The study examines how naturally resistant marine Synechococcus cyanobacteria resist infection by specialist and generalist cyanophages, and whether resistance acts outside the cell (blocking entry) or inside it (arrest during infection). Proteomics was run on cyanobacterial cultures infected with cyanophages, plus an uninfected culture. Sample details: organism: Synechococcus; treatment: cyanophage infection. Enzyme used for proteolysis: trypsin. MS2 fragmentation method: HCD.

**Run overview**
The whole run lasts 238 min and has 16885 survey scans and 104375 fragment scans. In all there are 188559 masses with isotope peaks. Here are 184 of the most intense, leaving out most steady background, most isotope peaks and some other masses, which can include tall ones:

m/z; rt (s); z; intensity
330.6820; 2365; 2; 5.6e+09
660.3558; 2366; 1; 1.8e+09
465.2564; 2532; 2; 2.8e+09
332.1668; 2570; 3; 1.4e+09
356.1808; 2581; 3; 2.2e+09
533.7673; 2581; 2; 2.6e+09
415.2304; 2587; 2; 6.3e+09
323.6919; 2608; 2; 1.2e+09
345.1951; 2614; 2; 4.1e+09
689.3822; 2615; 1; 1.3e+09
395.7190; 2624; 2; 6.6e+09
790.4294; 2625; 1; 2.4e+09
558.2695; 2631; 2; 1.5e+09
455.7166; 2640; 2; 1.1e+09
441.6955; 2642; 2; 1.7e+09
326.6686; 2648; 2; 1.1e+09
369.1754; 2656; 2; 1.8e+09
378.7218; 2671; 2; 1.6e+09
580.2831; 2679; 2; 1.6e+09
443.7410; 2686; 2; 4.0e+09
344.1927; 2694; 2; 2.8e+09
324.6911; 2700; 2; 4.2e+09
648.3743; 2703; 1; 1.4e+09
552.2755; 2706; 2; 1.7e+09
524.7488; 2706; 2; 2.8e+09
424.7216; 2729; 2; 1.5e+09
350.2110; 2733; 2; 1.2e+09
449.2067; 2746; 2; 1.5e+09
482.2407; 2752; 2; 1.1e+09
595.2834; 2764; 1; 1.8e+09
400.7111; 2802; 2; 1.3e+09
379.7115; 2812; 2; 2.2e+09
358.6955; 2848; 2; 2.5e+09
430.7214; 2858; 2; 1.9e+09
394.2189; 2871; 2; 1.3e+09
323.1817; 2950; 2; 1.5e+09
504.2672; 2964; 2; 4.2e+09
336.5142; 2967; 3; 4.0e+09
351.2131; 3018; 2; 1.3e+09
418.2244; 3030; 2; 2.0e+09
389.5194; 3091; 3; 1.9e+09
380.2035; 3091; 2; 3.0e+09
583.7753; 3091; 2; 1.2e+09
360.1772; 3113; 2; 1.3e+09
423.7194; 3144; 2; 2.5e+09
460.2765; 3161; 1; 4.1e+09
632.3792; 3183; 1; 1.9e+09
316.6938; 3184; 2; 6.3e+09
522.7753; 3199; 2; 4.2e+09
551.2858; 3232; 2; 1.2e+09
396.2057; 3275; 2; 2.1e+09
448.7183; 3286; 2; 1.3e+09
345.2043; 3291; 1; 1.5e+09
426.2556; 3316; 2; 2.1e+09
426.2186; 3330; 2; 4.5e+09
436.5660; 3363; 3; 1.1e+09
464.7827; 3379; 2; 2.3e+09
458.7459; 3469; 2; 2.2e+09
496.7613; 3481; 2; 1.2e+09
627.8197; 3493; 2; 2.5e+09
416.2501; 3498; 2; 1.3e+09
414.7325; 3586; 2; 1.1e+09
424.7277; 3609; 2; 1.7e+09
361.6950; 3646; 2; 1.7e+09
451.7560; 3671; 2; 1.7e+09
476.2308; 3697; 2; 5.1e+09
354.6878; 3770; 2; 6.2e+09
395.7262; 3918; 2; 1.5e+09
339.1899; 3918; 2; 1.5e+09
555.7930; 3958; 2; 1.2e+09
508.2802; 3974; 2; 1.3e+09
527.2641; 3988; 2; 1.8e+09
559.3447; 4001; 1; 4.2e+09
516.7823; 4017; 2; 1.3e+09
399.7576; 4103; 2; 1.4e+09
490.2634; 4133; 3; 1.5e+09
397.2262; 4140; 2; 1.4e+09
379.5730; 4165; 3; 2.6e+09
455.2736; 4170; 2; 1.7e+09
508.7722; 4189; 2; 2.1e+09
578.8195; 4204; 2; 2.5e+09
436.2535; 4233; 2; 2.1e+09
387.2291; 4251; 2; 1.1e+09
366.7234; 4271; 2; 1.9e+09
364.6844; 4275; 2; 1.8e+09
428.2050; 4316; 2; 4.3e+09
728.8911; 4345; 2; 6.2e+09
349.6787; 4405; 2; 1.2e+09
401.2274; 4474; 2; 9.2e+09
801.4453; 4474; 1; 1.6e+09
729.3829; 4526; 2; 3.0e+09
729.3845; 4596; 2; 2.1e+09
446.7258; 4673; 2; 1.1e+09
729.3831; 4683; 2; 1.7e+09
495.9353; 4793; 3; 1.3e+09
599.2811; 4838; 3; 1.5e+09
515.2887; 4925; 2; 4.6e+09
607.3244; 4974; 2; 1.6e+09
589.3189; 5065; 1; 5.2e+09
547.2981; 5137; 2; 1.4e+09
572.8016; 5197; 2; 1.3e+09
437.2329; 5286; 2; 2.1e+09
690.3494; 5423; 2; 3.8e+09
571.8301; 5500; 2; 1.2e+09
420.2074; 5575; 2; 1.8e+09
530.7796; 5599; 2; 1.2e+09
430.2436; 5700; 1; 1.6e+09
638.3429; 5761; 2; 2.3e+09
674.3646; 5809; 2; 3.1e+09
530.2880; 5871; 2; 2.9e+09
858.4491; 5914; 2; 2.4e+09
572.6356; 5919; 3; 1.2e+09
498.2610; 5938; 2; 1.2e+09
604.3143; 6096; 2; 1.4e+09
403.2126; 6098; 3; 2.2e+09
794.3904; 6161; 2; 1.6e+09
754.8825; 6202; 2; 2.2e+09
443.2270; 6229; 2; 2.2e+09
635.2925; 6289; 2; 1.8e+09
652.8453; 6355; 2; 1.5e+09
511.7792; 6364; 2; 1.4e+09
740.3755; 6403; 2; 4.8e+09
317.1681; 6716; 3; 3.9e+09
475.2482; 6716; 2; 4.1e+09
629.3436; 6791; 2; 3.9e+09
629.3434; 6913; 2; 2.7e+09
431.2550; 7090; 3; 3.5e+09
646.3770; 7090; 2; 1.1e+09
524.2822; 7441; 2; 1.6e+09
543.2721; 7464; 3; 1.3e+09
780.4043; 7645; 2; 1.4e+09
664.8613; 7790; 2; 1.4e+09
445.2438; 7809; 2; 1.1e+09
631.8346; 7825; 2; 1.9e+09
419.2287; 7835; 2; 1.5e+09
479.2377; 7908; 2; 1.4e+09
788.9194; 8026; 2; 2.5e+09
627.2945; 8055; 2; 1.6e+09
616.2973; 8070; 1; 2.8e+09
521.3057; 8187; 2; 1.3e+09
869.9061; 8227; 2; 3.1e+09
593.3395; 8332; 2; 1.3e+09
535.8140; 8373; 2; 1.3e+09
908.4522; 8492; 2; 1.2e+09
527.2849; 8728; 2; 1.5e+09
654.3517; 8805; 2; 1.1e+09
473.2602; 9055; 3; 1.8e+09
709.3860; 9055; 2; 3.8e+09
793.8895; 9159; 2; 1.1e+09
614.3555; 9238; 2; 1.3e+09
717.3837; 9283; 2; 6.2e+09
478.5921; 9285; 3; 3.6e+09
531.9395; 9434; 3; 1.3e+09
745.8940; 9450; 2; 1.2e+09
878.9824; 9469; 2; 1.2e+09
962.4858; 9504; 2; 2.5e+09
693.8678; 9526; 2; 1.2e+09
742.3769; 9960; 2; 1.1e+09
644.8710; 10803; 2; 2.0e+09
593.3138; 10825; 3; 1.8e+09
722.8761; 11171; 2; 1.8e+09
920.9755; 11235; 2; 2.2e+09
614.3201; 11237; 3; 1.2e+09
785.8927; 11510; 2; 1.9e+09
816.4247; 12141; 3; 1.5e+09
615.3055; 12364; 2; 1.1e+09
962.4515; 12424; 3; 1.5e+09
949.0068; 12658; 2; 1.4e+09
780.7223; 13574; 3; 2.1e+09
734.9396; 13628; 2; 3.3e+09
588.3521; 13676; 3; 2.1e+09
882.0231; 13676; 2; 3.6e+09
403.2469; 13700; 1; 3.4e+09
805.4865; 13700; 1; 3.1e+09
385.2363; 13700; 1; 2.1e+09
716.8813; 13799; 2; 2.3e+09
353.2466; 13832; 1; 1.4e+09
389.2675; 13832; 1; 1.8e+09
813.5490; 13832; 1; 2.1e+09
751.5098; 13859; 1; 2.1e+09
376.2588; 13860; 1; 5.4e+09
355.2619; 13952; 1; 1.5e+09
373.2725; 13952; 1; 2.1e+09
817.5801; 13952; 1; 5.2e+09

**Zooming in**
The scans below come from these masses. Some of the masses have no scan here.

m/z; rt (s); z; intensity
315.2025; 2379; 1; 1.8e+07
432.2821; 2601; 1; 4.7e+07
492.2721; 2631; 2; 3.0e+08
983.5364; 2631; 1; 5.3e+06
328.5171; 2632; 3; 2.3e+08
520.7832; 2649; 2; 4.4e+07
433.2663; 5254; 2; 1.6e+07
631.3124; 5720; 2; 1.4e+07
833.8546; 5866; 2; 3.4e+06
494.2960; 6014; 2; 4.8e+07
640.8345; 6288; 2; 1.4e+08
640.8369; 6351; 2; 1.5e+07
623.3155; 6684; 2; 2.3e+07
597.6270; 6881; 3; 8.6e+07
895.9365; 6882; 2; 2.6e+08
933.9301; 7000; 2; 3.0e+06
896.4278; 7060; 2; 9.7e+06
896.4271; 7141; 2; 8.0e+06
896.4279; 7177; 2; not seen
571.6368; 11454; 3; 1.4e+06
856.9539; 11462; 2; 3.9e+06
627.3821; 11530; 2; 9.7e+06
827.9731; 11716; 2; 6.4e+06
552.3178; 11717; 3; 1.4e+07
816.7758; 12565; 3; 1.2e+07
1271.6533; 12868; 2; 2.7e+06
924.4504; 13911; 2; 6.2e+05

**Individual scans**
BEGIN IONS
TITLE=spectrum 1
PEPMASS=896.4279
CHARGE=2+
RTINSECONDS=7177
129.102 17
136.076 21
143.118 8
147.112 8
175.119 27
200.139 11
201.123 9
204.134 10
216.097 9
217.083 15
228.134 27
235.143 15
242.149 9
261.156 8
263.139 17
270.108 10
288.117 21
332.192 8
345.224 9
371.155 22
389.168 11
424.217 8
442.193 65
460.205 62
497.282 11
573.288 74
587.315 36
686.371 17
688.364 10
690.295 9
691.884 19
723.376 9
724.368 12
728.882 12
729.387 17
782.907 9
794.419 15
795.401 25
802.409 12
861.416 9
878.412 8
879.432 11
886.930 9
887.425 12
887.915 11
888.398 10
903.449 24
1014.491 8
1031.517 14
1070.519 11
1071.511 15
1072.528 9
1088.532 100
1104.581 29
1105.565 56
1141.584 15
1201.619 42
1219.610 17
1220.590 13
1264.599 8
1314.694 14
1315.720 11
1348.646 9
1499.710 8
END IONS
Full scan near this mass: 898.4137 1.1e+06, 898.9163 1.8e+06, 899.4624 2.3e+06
Putative peptide: LNTDENPNVASQ[Deamidated]YGIR
Est. probability: 0.65
Other possibilities: LNTDENPN[Deamidated]VASQYGIR, probability 0.25
Matched peaks for the leading candidate: [(136.076, "Imm-Y"), (175.119, "y1"), (200.139, "a2"), (228.134, "b2"), (270.108, "internal ASQ[Deamidated]-H2O"), (288.117, "internal ASQ[Deamidated]"), (345.224, "y3"), (724.368, "y6"), (795.401, "y7"), (887.425, "p-H2O++"), (887.915, "p-NH3++"), (1088.532, "y10-NH3"), (1105.565, "y10"), (1219.610, "y11"), (1348.646, "y12")]

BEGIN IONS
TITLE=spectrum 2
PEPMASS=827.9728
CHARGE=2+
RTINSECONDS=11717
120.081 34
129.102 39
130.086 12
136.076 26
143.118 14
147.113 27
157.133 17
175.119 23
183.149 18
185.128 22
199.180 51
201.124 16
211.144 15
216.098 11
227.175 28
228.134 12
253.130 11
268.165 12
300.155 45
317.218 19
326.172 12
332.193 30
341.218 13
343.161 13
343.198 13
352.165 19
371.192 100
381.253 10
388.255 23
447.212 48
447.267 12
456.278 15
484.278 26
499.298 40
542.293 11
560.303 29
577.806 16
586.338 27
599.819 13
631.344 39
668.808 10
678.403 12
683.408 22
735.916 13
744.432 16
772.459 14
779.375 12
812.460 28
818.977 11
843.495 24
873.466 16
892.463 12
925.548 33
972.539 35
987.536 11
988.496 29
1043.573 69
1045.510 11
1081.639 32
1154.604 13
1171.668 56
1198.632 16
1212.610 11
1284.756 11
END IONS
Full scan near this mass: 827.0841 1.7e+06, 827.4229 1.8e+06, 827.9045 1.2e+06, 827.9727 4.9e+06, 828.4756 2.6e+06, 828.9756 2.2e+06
Putative peptide: ALDAIKAEAAEAIAGLK
Est. probability: 0.99
Matched peaks: [(129.102, "y1-H2O"), (130.086, "y1-NH3"), (147.113, "y1"), (157.133, "a2"), (185.128, "b2"), (300.155, "b3"), (317.218, "y3"), (343.161, "internal AEAA"), (343.198, "a4"), (371.192, "b4"), (388.255, "y4"), (456.278, "a5"), (484.278, "b5"), (542.293, "b11++"), (577.806, "b12++"), (586.338, "y12++"), (678.403, "y14++"), (683.408, "b7"), (735.916, "y15++"), (772.459, "y8"), (812.460, "b8"), (843.495, "y9"), (972.539, "y10"), (1043.573, "y11"), (1154.604, "b12"), (1171.668, "y12"), (1284.756, "y13")]

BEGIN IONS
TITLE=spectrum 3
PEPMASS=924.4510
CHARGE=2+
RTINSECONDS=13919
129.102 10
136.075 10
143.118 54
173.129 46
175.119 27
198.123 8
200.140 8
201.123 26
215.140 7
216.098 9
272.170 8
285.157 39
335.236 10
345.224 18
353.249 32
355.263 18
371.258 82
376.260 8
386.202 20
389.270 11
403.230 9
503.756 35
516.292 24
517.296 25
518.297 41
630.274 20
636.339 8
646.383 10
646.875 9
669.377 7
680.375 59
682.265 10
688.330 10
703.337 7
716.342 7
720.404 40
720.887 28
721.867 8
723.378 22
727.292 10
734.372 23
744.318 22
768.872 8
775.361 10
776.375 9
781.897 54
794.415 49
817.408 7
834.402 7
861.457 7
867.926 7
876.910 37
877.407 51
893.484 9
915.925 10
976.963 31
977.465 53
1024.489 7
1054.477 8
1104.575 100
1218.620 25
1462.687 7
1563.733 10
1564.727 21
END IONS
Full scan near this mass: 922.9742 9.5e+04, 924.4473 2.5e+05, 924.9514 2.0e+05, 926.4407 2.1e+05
Putative peptide: [Carbamidomethyl]-LNTDENPNVASQYGIR
Est. probability: 0.65
Matched peaks: [(136.075, "Imm-Y"), (143.118, "a1"), (175.119, "y1"), (285.157, "b2"), (345.224, "y3"), (386.202, "b3"), (630.274, "b5"), (636.339, "y5"), (723.378, "y6"), (727.292, "b6-NH3"), (744.318, "b6"), (794.415, "y7"), (893.484, "y8"), (915.925, "p-NH3++"), (1054.477, "b9"), (1104.575, "y10"), (1218.620, "y11"), (1462.687, "y13"), (1563.733, "y14")]

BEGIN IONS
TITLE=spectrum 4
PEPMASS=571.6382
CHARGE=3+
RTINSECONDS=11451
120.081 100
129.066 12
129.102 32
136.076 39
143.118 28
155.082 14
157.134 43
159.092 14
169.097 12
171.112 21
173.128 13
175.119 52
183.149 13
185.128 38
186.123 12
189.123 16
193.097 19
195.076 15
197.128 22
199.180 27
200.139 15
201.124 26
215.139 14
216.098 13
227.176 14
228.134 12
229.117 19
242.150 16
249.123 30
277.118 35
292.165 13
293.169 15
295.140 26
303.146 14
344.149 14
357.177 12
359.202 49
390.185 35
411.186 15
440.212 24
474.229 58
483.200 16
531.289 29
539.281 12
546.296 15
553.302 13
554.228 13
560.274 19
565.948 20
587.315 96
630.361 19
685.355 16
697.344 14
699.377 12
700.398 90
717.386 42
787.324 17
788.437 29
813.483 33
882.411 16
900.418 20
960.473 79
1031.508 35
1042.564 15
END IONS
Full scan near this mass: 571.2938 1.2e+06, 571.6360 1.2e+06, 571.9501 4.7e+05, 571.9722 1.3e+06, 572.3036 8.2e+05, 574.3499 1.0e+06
Putative peptide: EWQGASQLLLLDSPR
Est. probability: 0.99
Matched peaks: [(159.092, "Imm-W"), (175.119, "y1"), (216.098, "internal GAS"), (359.202, "y3"), (474.229, "y4"), (483.200, "b4-H2O"), (554.228, "b5-H2O"), (587.315, "y5"), (700.398, "y6"), (813.483, "y7"), (882.411, "b8-H2O"), (900.418, "b8")]

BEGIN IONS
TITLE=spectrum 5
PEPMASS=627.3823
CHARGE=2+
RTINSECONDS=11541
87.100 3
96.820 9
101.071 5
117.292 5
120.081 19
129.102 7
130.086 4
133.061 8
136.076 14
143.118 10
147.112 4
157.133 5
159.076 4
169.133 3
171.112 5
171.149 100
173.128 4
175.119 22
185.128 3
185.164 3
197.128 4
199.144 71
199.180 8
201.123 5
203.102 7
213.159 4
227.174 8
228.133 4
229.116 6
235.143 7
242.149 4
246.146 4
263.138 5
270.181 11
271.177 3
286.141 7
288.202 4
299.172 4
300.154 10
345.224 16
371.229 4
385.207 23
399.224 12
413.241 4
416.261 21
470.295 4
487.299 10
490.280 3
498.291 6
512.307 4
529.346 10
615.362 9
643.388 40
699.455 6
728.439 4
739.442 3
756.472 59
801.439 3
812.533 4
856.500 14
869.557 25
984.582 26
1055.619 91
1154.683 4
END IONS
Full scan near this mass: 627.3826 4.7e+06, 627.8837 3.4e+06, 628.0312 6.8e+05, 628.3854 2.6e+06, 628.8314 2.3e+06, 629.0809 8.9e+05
Putative peptide: VVADILNIAGIR
Est. probability: 0.99
Matched peaks: [(143.118, "internal VA-CO"), (157.133, "internal IA-CO"), (171.112, "internal VA"), (171.149, "a2"), (175.119, "y1"), (185.128, "internal IA"), (199.144, "b2"), (199.180, "internal IL-CO"), (201.123, "internal DI-CO"), (227.174, "internal IL"), (228.133, "internal LN"), (229.116, "internal DI"), (242.149, "internal IAG"), (270.181, "b3"), (271.177, "y2-NH3"), (286.141, "internal VAD"), (288.202, "y2"), (299.172, "internal NIA"), (300.154, "internal ADI"), (345.224, "y3"), (385.207, "b4"), (399.224, "internal VADI"), (413.241, "internal ADIL"), (416.261, "y4"), (470.295, "a5"), (498.291, "b5"), (529.346, "y5"), (643.388, "y6"), (739.442, "y7-NH3"), (756.472, "y7"), (869.557, "y8"), (984.582, "y9"), (1055.619, "y10"), (1154.683, "y11")]

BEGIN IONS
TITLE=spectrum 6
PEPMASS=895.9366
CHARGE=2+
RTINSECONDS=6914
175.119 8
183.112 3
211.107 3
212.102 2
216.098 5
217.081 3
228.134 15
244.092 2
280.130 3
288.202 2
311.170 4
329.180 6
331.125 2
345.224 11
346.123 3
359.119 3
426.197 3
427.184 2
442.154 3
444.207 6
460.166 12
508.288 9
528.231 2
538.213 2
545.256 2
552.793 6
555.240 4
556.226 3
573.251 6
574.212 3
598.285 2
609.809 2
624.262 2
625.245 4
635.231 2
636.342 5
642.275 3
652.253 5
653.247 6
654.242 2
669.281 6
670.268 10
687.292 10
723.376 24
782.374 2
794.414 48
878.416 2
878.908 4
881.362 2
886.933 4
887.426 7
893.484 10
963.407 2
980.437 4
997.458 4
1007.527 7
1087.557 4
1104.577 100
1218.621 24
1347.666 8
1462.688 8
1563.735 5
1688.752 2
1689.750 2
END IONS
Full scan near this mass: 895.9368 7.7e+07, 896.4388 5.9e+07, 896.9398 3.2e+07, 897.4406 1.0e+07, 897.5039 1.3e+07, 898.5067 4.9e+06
Putative peptide: LNTDENPNVASQYGIR
Est. probability: 0.99
Matched peaks: [(175.119, "y1"), (211.107, "b2-NH3"), (212.102, "internal NP"), (216.098, "internal NT"), (217.081, "internal TD"), (228.134, "b2"), (244.092, "internal EN"), (288.202, "y2"), (311.170, "b3-H2O"), (329.180, "b3"), (331.125, "internal NTD"), (345.224, "y3"), (346.123, "internal TDE"), (359.119, "internal DEN"), (426.197, "b4-H2O"), (427.184, "b4-NH3"), (444.207, "b4"), (460.166, "internal NTDE"), (508.288, "y4"), (545.256, "a5"), (552.793, "y10++"), (555.240, "b5-H2O"), (556.226, "b5-NH3"), (573.251, "b5"), (609.809, "y11++"), (636.342, "y5"), (669.281, "b6-H2O"), (670.268, "b6-NH3"), (687.292, "b6"), (723.376, "y6"), (782.374, "y14++"), (794.414, "y7"), (881.362, "b8-NH3"), (886.933, "p-H2O++"), (887.426, "p-NH3++"), (893.484, "y8"), (980.437, "b9-NH3"), (997.458, "b9"), (1007.527, "y9"), (1087.557, "y10-NH3"), (1104.577, "y10"), (1218.621, "y11"), (1347.666, "y12"), (1462.688, "y13"), (1563.735, "y14")]

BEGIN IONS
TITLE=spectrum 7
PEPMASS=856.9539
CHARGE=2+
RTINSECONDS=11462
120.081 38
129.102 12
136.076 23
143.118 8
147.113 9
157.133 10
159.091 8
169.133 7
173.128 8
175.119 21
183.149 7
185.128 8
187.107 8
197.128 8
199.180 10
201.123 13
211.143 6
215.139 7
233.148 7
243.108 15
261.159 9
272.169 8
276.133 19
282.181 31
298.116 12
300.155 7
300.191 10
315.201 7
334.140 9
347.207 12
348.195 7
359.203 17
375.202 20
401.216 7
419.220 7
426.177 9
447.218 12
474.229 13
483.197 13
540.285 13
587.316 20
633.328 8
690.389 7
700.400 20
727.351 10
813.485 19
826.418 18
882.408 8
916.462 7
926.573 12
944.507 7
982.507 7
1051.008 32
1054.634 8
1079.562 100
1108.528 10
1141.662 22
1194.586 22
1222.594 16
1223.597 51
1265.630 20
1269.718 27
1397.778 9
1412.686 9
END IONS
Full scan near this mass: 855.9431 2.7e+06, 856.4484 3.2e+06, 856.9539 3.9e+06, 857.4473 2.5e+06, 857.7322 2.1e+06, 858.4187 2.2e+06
The same neutral mass as scan 4, at another charge and at about the same time. The peaks in common include that scan's y1, y3, y4, y5, y6 and y7.
Putative peptide: EWQGASQLLLLDSPR
Est. probability: 0.99
Matched peaks: [(159.091, "Imm-W"), (175.119, "y1"), (272.169, "y2"), (298.116, "b2-H2O"), (359.203, "y3"), (426.177, "b3-H2O"), (474.229, "y4"), (483.197, "b4-H2O"), (587.316, "y5"), (690.389, "y13-H2O++"), (700.400, "y6"), (813.485, "y7"), (882.408, "b8-H2O"), (926.573, "y8"), (1054.634, "y9"), (1141.662, "y10"), (1269.718, "y12"), (1397.778, "y13")]

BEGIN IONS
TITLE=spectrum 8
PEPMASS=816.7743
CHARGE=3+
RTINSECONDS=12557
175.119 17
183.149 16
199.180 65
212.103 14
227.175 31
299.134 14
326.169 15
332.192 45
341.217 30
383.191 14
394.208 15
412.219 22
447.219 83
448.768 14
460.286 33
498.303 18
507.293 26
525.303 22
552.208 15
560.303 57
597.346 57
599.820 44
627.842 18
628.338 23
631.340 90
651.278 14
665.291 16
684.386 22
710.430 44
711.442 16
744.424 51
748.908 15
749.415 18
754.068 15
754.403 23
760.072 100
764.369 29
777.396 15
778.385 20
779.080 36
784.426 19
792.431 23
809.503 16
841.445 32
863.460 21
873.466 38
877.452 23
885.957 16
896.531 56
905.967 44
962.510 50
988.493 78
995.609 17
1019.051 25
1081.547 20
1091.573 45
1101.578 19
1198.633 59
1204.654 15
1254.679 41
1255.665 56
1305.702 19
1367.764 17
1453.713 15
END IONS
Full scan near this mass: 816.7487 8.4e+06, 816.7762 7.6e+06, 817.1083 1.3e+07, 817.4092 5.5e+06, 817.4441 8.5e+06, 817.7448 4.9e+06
Putative peptide: LGPGSLLENAELGSDVSVLHSVVR
Est. probability: 0.99
Matched peaks: [(175.119, "y1"), (212.103, "internal GPG"), (299.134, "internal GPGS"), (394.208, "b5-H2O"), (412.219, "b5"), (448.768, "y8++"), (460.286, "y4"), (498.303, "y9++"), (507.293, "b6-H2O"), (525.303, "b6"), (597.346, "y5"), (627.842, "y12++"), (628.338, "y12++ isotope"), (684.386, "y13++"), (710.430, "y6"), (748.908, "y14++"), (749.415, "b8-H2O"), (760.072, "y22+++"), (779.080, "y23+++"), (784.426, "y15++"), (809.503, "y7"), (841.445, "y16++"), (863.460, "b9-H2O"), (896.531, "y8"), (905.967, "y17++"), (962.510, "y18++"), (1019.051, "y19++"), (1081.547, "b11"), (1254.679, "y12"), (1367.764, "y13"), (1453.713, "b15")]

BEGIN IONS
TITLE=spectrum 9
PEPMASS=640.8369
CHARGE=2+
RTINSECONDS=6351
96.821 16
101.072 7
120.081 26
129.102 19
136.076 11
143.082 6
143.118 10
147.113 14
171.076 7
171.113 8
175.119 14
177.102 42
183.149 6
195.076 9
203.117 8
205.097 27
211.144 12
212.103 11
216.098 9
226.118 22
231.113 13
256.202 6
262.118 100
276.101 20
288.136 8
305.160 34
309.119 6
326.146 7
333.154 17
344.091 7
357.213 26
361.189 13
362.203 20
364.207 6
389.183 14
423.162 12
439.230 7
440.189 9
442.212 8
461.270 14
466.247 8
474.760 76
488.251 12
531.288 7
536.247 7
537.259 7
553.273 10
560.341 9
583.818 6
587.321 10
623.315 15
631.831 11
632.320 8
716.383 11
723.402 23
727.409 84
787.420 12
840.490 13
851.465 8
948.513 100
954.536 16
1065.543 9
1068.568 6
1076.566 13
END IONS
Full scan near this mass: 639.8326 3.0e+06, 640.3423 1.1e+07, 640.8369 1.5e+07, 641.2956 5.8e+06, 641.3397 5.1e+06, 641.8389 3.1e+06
Putative peptide: GFGAPQYVVSQK
Est. probability: 0.99
Matched peaks: [(101.072, "Imm-Q"), (120.081, "Imm-F"), (129.102, "y1-H2O"), (136.076, "Imm-Y"), (147.113, "y1"), (177.102, "a2"), (205.097, "b2"), (216.098, "internal SQ"), (226.118, "internal PQ"), (262.118, "b3"), (305.160, "a4"), (333.154, "b4"), (362.203, "y3"), (389.183, "internal PQY"), (461.270, "y4"), (466.247, "y8-NH3++"), (474.760, "y8++"), (488.251, "internal PQYV"), (560.341, "y5"), (587.321, "internal PQYVV"), (631.831, "p-H2O++"), (632.320, "p-NH3++"), (723.402, "y6"), (851.465, "y7"), (948.513, "y8"), (1076.566, "y10")]

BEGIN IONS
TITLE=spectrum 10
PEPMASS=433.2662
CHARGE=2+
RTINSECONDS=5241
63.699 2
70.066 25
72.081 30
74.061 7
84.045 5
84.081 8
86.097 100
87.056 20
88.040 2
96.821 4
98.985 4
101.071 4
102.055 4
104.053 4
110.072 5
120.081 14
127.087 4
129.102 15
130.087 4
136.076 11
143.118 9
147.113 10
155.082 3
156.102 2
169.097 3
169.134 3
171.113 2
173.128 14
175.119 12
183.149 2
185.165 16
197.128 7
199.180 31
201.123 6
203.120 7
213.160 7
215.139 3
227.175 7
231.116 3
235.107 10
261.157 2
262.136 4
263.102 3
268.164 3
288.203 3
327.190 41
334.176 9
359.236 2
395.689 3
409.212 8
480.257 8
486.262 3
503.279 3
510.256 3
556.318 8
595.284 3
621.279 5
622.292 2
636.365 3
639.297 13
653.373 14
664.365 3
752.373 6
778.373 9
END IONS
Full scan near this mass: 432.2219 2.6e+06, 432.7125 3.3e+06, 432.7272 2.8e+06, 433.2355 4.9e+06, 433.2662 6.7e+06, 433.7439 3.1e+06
Putative peptide: VLPGLNPR
Est. probability: 0.90
Matched peaks: [(70.066, "Imm-P"), (72.081, "Imm-V"), (86.097, "Imm-L/I"), (87.056, "Imm-N"), (127.087, "internal PG-CO"), (143.118, "internal GL-CO"), (155.082, "internal PG"), (171.113, "internal GL"), (175.119, "y1"), (185.165, "a2"), (213.160, "b2"), (268.164, "internal LPG"), (327.190, "y6++"), (556.318, "y5"), (653.373, "y6")]

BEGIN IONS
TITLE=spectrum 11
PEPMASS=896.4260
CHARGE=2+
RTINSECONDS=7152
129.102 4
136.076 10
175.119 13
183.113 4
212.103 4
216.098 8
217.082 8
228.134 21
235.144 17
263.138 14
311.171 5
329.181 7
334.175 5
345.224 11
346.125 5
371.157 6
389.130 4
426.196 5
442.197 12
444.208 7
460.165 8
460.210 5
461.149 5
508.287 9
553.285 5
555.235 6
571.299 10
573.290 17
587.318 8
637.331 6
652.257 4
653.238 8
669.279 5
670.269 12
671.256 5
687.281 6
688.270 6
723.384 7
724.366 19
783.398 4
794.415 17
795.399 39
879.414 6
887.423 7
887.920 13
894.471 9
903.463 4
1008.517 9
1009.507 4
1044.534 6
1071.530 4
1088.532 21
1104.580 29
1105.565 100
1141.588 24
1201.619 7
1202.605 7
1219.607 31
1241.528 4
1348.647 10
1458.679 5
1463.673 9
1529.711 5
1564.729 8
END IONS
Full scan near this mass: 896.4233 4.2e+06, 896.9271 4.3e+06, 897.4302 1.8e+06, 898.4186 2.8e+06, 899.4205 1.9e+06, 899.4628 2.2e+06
Compared with scan 6, this peptide measures about 0.98 Da heavier. The peaks in common include scan 6's b2, b3, b4, y1, y3 and y4. Shifted by that mass: scan 6's y5 to 637.331, y6 to 724.366, y7 to 795.399, y8 to 894.471, y9 to 1008.517.
Putative peptide: LNTDENPNVASQ[Deamidated]YGIR
Est. probability: 0.99
Matched peaks: [(136.076, "Imm-Y"), (175.119, "y1"), (212.103, "internal NP"), (216.098, "internal NT"), (217.082, "internal TD"), (228.134, "b2"), (311.171, "b3-H2O"), (329.181, "b3"), (334.175, "internal YGI"), (345.224, "y3"), (346.125, "internal TDE"), (426.196, "b4-H2O"), (444.208, "b4"), (460.165, "internal NTDE"), (508.287, "y4"), (553.285, "y10++"), (555.235, "b5-H2O"), (637.331, "y5"), (669.279, "b6-H2O"), (670.269, "b6-NH3"), (724.366, "y6"), (795.399, "y7"), (887.423, "p-H2O++"), (887.920, "p-NH3++"), (894.471, "y8"), (1008.517, "y9"), (1088.532, "y10-NH3"), (1105.565, "y10"), (1219.607, "y11"), (1348.647, "y12"), (1463.673, "y13"), (1564.729, "y14")]

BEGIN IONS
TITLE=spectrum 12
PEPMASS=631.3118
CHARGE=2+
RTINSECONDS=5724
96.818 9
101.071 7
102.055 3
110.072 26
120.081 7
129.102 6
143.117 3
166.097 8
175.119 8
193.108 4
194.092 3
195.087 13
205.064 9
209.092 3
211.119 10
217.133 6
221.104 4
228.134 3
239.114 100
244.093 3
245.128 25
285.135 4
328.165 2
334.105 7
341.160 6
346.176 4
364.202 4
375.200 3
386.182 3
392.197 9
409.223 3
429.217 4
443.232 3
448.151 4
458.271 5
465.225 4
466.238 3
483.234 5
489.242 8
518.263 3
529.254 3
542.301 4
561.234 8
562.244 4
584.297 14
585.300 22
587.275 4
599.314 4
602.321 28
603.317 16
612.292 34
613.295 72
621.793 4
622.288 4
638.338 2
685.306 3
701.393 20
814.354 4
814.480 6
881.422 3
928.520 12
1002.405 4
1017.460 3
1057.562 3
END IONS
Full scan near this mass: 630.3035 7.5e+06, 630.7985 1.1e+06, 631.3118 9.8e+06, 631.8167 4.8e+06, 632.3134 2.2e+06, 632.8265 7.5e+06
Putative peptide: M[Oxidation]GENLVLNAER
Est. probability: 0.99
Matched peaks: [(102.055, "Imm-E"), (175.119, "y1"), (205.064, "b2"), (334.105, "b3"), (375.200, "y3"), (448.151, "b4"), (489.242, "y4"), (561.234, "b5"), (585.300, "y5-NH3"), (599.314, "p-CH4SO++"), (602.321, "y5"), (701.393, "y6"), (814.480, "y7"), (928.520, "y8"), (1057.562, "y9")]

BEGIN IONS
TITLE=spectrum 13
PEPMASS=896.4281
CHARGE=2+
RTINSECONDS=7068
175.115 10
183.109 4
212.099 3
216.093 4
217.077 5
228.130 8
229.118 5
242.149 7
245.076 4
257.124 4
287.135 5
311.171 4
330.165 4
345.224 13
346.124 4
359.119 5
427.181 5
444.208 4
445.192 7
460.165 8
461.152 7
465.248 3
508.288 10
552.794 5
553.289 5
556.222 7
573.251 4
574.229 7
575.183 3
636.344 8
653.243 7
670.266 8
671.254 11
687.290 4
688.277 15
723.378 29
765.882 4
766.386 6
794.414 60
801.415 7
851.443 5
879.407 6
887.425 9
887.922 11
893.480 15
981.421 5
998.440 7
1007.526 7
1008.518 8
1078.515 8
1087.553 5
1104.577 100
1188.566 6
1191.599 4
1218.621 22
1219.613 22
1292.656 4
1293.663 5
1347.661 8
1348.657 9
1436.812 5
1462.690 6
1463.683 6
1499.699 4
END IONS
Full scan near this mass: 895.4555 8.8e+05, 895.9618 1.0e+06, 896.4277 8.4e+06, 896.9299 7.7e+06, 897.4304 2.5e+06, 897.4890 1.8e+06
Against scan 6, this peptide measures about 0.98 Da heavier. The peaks in common include scan 6's y7, y8, y9, y10, y10++, y11, y12 and y13. Shifted by that mass: scan 6's b2 to 229.118, b3 to 330.165, b4 to 445.192, b5 to 574.229, b6 to 688.277.
Putative peptide: LN[Deamidated]TDENPNVASQYGIR
Est. probability: 0.98
Matched peaks: [(229.118, "b2"), (245.076, "internal DE"), (287.135, "internal ASQ"), (311.171, "internal PNV"), (330.165, "b3"), (345.224, "y3"), (346.124, "internal TDE"), (359.119, "internal DEN"), (427.181, "b4-H2O"), (445.192, "b4"), (460.165, "internal TDEN"), (461.152, "internal N[Deamidated]TDE"), (508.288, "y4"), (552.794, "y10++"), (556.222, "b5-H2O"), (574.229, "b5"), (636.344, "y5"), (670.266, "b6-H2O"), (671.254, "b6-NH3"), (688.277, "b6"), (723.378, "y6"), (794.414, "y7"), (887.425, "p-H2O++"), (887.922, "p-NH3++"), (893.480, "y8"), (981.421, "b9-NH3"), (998.440, "b9"), (1007.526, "y9"), (1087.553, "y10-NH3"), (1104.577, "y10"), (1218.621, "y11"), (1347.661, "y12"), (1348.657, "y12 isotope"), (1462.690, "y13"), (1463.683, "y13 isotope")]

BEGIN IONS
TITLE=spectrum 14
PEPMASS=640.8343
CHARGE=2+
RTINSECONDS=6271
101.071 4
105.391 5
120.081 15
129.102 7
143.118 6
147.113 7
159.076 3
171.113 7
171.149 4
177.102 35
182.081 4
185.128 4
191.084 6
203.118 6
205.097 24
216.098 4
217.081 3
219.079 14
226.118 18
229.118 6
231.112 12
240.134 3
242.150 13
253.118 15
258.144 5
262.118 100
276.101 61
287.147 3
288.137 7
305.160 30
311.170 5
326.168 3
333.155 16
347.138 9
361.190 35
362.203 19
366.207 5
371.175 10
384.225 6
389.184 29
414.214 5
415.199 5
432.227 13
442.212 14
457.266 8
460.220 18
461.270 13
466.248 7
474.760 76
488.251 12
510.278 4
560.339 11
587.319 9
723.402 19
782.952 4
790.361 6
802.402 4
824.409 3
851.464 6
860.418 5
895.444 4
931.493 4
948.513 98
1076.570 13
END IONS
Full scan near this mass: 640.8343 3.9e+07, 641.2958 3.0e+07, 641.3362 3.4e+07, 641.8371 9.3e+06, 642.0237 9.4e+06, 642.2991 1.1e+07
The same precursor as scan 9. The peaks in common include that scan's y3, y4, y5, y6, y7, y8, y8++ and y10.
Putative peptide: GFGAPQYVVSQK
Est. probability: 0.99
Matched peaks: [(101.071, "Imm-Q"), (120.081, "Imm-F"), (129.102, "y1-H2O"), (147.113, "y1"), (177.102, "a2"), (205.097, "b2"), (216.098, "internal SQ"), (226.118, "internal PQ"), (258.144, "y2-NH3"), (262.118, "b3"), (305.160, "a4"), (333.155, "b4"), (362.203, "y3"), (389.184, "internal PQY"), (460.220, "internal APQY"), (461.270, "y4"), (466.248, "y8-NH3++"), (474.760, "y8++"), (488.251, "internal PQYV"), (510.278, "y9++"), (560.339, "y5"), (587.319, "internal PQYVV"), (723.402, "y6"), (851.464, "y7"), (931.493, "y8-NH3"), (948.513, "y8"), (1076.570, "y10")]

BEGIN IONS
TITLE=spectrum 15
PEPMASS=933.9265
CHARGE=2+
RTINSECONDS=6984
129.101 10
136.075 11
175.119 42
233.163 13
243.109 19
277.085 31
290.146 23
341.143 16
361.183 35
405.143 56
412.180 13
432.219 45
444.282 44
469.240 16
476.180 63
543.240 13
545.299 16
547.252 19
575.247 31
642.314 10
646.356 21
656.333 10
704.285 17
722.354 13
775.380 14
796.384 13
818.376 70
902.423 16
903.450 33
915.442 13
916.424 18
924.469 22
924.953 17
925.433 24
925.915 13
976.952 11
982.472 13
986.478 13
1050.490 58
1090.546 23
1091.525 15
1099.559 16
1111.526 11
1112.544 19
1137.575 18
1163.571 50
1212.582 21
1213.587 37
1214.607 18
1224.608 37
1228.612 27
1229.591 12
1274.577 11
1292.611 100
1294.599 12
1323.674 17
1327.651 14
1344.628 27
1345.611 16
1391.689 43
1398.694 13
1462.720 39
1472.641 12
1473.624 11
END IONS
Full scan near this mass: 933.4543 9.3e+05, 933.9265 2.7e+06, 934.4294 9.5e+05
Putative peptide: M[Oxidation]EQAVELM[Oxidation]QETLAADR
Est. probability: 0.90
Matched peaks: [(175.119, "y1"), (277.085, "b2"), (290.146, "y2"), (341.143, "b3-CH4SO"), (361.183, "y3"), (405.143, "b3"), (412.180, "b4-CH4SO"), (432.219, "y4"), (476.180, "b4"), (545.299, "y5"), (547.252, "a5"), (575.247, "b5"), (646.356, "y6"), (704.285, "b6"), (903.450, "y8"), (1050.490, "y9"), (1163.571, "y10"), (1228.612, "y11-CH4SO"), (1292.611, "y11"), (1391.689, "y12"), (1462.720, "y13")]

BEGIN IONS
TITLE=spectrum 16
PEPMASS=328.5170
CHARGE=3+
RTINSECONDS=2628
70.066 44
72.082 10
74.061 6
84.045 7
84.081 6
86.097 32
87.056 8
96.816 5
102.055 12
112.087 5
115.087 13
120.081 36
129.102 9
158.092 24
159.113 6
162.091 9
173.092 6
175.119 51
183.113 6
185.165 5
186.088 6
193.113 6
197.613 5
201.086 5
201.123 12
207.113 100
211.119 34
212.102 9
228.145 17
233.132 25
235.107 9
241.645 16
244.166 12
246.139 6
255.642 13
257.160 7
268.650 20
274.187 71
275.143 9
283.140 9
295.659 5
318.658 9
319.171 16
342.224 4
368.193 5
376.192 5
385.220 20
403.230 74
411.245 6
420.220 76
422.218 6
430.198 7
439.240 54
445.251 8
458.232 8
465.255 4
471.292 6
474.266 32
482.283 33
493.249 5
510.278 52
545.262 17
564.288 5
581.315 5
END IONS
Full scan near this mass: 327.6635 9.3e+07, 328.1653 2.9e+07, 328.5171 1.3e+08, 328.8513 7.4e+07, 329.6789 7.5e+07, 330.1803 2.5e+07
Putative peptide: ARPNAAEVR
Est. probability: 0.99
Matched peaks: [(70.066, "Imm-P"), (72.082, "Imm-V"), (84.045, "Imm-E-H2O"), (87.056, "Imm-N"), (102.055, "Imm-E"), (112.087, "Imm-R-NH3"), (158.092, "y1-NH3"), (173.092, "internal AE-CO"), (175.119, "y1"), (186.088, "internal NA"), (193.113, "y3-H2O++"), (201.086, "internal AE"), (211.119, "b2-NH3"), (212.102, "internal PN"), (228.145, "b2"), (255.642, "b5++"), (257.160, "y2-NH3"), (274.187, "y2"), (283.140, "internal PNA"), (385.220, "y3-H2O"), (403.230, "y3"), (411.245, "a4"), (422.218, "b4-NH3"), (439.240, "b4"), (474.266, "y4"), (482.283, "a5"), (493.249, "b5-NH3"), (510.278, "b5"), (564.288, "b6-NH3"), (581.315, "b6")]

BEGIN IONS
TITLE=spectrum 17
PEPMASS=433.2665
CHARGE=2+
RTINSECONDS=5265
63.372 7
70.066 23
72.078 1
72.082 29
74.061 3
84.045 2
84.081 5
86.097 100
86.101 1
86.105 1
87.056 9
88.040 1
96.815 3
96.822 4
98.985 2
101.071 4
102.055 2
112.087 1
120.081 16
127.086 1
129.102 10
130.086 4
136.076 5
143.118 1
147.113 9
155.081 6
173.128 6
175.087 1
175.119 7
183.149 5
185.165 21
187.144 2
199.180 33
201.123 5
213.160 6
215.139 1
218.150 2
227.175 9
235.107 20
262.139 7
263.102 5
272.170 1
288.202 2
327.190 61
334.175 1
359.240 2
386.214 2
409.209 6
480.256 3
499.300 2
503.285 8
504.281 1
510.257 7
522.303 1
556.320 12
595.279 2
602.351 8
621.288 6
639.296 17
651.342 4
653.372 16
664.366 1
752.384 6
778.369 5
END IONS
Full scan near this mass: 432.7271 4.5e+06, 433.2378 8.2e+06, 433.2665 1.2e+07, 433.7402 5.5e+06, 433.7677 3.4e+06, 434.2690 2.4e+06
The same precursor as scan 10 and at about the same time. Recurring here: scan 10's b2, y1, y5, y6 and y6++.
Putative peptide: VLPGLNPR
Est. probability: 0.99
Matched peaks: [(70.066, "Imm-P"), (72.082, "Imm-V"), (86.097, "Imm-L/I"), (87.056, "Imm-N"), (112.087, "Imm-R-NH3"), (127.086, "internal PG-CO"), (155.081, "internal PG"), (175.119, "y1"), (185.165, "a2"), (213.160, "b2"), (272.170, "y2"), (327.190, "y6++"), (386.214, "y3"), (499.300, "y4"), (556.320, "y5"), (653.372, "y6")]
Another precursor seems to contribute: LLETFDK, charge 2, m/z 433.24; its peaks: y1 147.113, b2 227.175, y2 262.139, y3 409.209, y4 510.257, y5 639.296, y6 752.384

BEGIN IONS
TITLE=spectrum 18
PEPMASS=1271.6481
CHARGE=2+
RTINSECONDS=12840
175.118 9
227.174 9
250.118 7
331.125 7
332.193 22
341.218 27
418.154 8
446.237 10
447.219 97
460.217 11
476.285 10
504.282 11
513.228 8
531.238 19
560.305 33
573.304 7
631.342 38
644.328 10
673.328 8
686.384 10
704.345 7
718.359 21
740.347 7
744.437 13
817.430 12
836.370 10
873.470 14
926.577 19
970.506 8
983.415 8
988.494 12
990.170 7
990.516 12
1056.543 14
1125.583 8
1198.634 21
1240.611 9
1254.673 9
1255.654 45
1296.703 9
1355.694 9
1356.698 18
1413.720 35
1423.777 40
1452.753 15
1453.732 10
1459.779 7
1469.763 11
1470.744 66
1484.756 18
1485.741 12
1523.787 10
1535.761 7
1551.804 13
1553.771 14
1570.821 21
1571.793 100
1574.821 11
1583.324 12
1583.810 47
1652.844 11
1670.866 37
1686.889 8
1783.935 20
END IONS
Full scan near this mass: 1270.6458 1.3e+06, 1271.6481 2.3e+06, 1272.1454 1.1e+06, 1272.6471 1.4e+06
Putative peptide: EIN[Deamidated]GVDQLVSADLDATQQEPKLR picked at isotope +2
Est. probability: 0.60
Matched peaks: [(175.118, "y1"), (341.218, "internal QLV"), (1413.720, "y12"), (1484.756, "y13"), (1553.771, "y14-H2O"), (1571.793, "y14"), (1652.844, "y15-H2O"), (1670.866, "y15"), (1783.935, "y16")]

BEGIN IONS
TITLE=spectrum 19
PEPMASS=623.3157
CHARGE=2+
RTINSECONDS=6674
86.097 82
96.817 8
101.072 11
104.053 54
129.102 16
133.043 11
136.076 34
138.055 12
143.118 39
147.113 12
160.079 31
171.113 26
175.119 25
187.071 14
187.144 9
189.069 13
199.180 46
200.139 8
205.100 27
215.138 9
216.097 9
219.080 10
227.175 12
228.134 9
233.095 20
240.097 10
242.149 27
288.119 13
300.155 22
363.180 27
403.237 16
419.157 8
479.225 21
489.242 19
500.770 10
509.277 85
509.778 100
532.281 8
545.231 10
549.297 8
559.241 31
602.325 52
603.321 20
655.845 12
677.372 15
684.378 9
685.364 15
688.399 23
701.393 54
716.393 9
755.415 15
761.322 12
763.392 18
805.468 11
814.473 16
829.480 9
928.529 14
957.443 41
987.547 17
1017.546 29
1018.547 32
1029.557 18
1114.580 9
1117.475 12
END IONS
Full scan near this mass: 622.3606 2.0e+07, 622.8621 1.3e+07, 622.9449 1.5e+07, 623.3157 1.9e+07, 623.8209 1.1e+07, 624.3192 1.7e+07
Compared with scan 12, this peptide measures about 15.99 Da lighter. Recurring here: that scan's y1, y4, y5, y6, y7 and y8. Shifted by that mass: that scan's b2 to 189.069, b5 to 545.231.
Putative peptide: MGENLVLNAER
Est. probability: 0.99
Matched peaks: [(86.097, "Imm-L/I"), (104.053, "Imm-M"), (175.119, "y1"), (189.069, "b2"), (489.242, "y4"), (545.231, "b5"), (602.325, "y5"), (684.378, "y6-NH3"), (701.393, "y6"), (814.473, "y7"), (928.529, "y8"), (1114.580, "y10")]

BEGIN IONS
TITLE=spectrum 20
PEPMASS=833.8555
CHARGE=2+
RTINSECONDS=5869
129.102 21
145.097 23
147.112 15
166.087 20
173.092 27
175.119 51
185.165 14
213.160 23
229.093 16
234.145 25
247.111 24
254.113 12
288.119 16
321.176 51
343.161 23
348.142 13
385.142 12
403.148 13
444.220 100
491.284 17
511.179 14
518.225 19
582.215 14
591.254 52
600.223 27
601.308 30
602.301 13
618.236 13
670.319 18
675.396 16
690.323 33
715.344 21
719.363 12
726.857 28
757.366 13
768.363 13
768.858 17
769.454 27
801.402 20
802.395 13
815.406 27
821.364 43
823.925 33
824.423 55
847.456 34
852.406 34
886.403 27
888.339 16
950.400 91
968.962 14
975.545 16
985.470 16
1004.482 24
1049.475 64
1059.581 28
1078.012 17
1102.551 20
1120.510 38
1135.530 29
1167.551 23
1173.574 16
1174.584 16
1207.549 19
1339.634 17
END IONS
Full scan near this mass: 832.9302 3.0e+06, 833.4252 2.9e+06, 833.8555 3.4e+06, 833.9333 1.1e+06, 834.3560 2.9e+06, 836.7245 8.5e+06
Putative peptide: TADDGSAVEMVM[Oxidation]PGDR
Est. probability: 0.99
Matched peaks: [(145.097, "a2"), (173.092, "b2"), (175.119, "y1"), (288.119, "b3"), (403.148, "b4"), (444.220, "y4"), (591.254, "y5"), (600.223, "b7-H2O"), (618.236, "b7"), (690.323, "y6"), (757.366, "y7-CH4SO"), (821.364, "y7"), (886.403, "y8-CH4SO"), (950.400, "y8"), (985.470, "y9-CH4SO"), (1049.475, "y9"), (1120.510, "y10"), (1207.549, "y11")]

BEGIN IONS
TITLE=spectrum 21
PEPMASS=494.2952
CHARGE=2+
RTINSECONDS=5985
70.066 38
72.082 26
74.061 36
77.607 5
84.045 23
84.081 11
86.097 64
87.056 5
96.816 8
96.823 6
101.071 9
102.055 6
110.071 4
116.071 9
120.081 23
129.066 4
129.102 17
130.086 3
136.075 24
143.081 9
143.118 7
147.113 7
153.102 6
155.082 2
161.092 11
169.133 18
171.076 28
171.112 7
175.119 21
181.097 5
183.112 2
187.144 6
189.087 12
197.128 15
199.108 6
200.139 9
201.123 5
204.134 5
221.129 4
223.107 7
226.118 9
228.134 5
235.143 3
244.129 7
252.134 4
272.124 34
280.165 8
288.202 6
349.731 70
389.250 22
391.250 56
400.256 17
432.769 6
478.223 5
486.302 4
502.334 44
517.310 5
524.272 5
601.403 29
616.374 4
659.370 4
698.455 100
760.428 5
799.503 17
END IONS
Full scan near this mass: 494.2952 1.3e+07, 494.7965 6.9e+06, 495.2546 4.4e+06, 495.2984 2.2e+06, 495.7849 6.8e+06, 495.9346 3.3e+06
Putative peptide: STTPVITLR
Est. probability: 0.99
Matched peaks: [(70.066, "Imm-P"), (72.082, "Imm-V"), (74.061, "Imm-T"), (86.097, "Imm-L/I"), (161.092, "a2"), (169.133, "internal PV-CO"), (171.076, "b2-H2O"), (171.112, "internal TP-CO"), (175.119, "y1"), (181.097, "internal TP-H2O"), (189.087, "b2"), (197.128, "internal PV"), (199.108, "internal TP"), (272.124, "b3-H2O"), (288.202, "y2"), (349.731, "y6++"), (389.250, "y3"), (391.250, "y7-H2O++"), (400.256, "y7++"), (502.334, "y4"), (601.403, "y5"), (698.455, "y6"), (799.503, "y7")]

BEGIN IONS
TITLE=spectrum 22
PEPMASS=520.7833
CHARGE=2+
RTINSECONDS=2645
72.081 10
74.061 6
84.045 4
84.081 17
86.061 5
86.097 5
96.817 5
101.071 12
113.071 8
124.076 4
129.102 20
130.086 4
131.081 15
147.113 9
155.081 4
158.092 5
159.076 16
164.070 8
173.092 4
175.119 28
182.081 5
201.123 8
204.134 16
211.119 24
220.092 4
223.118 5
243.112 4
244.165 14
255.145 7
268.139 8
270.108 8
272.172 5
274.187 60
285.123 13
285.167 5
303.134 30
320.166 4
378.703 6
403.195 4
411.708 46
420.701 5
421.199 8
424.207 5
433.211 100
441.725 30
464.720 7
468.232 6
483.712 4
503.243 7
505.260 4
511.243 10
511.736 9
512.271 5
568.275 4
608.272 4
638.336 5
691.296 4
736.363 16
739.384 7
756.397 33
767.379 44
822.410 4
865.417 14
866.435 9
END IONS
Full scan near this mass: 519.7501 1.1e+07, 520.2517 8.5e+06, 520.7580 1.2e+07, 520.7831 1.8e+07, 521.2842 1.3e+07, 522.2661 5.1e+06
Putative peptide: [Carbamidomethyl]-ARPNAAEVR
Est. probability: 0.30
Matched peaks: [(72.081, "Imm-V"), (84.045, "Imm-E-H2O"), (101.071, "a1"), (158.092, "y1-NH3"), (175.119, "y1"), (268.139, "b2-NH3"), (274.187, "y2"), (285.167, "b2"), (378.703, "y7++"), (512.271, "p-NH3++"), (638.336, "b6"), (739.384, "a7"), (756.397, "y7"), (767.379, "b7")]

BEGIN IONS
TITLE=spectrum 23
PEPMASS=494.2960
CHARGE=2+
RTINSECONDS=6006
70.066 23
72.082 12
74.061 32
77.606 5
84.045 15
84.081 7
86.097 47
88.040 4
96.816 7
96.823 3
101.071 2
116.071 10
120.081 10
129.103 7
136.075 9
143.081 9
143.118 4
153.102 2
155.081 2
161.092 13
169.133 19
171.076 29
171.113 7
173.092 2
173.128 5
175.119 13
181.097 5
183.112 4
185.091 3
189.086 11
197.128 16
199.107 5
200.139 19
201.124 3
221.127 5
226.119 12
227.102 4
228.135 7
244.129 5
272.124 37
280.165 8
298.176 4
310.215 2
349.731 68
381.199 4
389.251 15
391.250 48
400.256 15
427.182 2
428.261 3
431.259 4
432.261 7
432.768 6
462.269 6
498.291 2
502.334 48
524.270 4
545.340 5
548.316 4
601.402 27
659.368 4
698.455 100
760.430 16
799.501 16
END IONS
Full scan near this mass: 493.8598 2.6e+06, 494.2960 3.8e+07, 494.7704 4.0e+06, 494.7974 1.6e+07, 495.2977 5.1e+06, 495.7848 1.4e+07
The same precursor as scan 21 and at about the same time. Recurring here: scan 21's y1, y3, y4, y5, y6, y6++, y7 and y7++.
Putative peptide: STTPVITLR
Est. probability: 0.99
Matched peaks: [(70.066, "Imm-P"), (72.082, "Imm-V"), (74.061, "Imm-T"), (86.097, "Imm-L/I"), (161.092, "a2"), (169.133, "internal PV-CO"), (171.076, "b2-H2O"), (171.113, "internal TP-CO"), (175.119, "y1"), (181.097, "internal TP-H2O"), (189.086, "b2"), (197.128, "internal PV"), (199.107, "internal TP"), (272.124, "b3-H2O"), (280.165, "internal TPV-H2O"), (298.176, "internal TPV"), (310.215, "internal PVI"), (349.731, "y6++"), (389.251, "y3"), (391.250, "y7-H2O++"), (400.256, "y7++"), (502.334, "y4"), (601.402, "y5"), (698.455, "y6"), (799.501, "y7")]

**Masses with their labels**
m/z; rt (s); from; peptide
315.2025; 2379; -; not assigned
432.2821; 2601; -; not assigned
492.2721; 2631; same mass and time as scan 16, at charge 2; ARPNAAEVR
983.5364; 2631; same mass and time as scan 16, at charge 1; ARPNAAEVR
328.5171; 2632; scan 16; ARPNAAEVR
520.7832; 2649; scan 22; [Carbamidomethyl]-ARPNAAEVR (only a guess)
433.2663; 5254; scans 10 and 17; VLPGLNPR
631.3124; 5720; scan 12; M[Oxidation]GENLVLNAER
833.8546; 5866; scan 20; TADDGSAVEMVM[Oxidation]PGDR
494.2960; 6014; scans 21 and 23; STTPVITLR
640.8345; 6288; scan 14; GFGAPQYVVSQK
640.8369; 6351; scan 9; GFGAPQYVVSQK
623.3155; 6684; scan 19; MGENLVLNAER
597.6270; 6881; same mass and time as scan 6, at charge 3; LNTDENPNVASQYGIR
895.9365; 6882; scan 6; LNTDENPNVASQYGIR
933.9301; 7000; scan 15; M[Oxidation]EQAVELM[Oxidation]QETLAADR
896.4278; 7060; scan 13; LN[Deamidated]TDENPNVASQYGIR
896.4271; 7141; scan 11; LNTDENPNVASQ[Deamidated]YGIR
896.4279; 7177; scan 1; LNTDENPNVASQ[Deamidated]YGIR (site uncertain)
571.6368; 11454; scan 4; EWQGASQLLLLDSPR
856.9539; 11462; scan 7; EWQGASQLLLLDSPR
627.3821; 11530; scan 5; VVADILNIAGIR
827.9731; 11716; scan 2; ALDAIKAEAAEAIAGLK
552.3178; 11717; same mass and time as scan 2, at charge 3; ALDAIKAEAAEAIAGLK
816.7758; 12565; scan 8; LGPGSLLENAELGSDVSVLHSVVR
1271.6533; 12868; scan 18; EIN[Deamidated]GVDQLVSADLDATQQEPKLR picked at isotope +2 (uncertain)
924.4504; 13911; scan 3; [Carbamidomethyl]-LNTDENPNVASQYGIR (uncertain)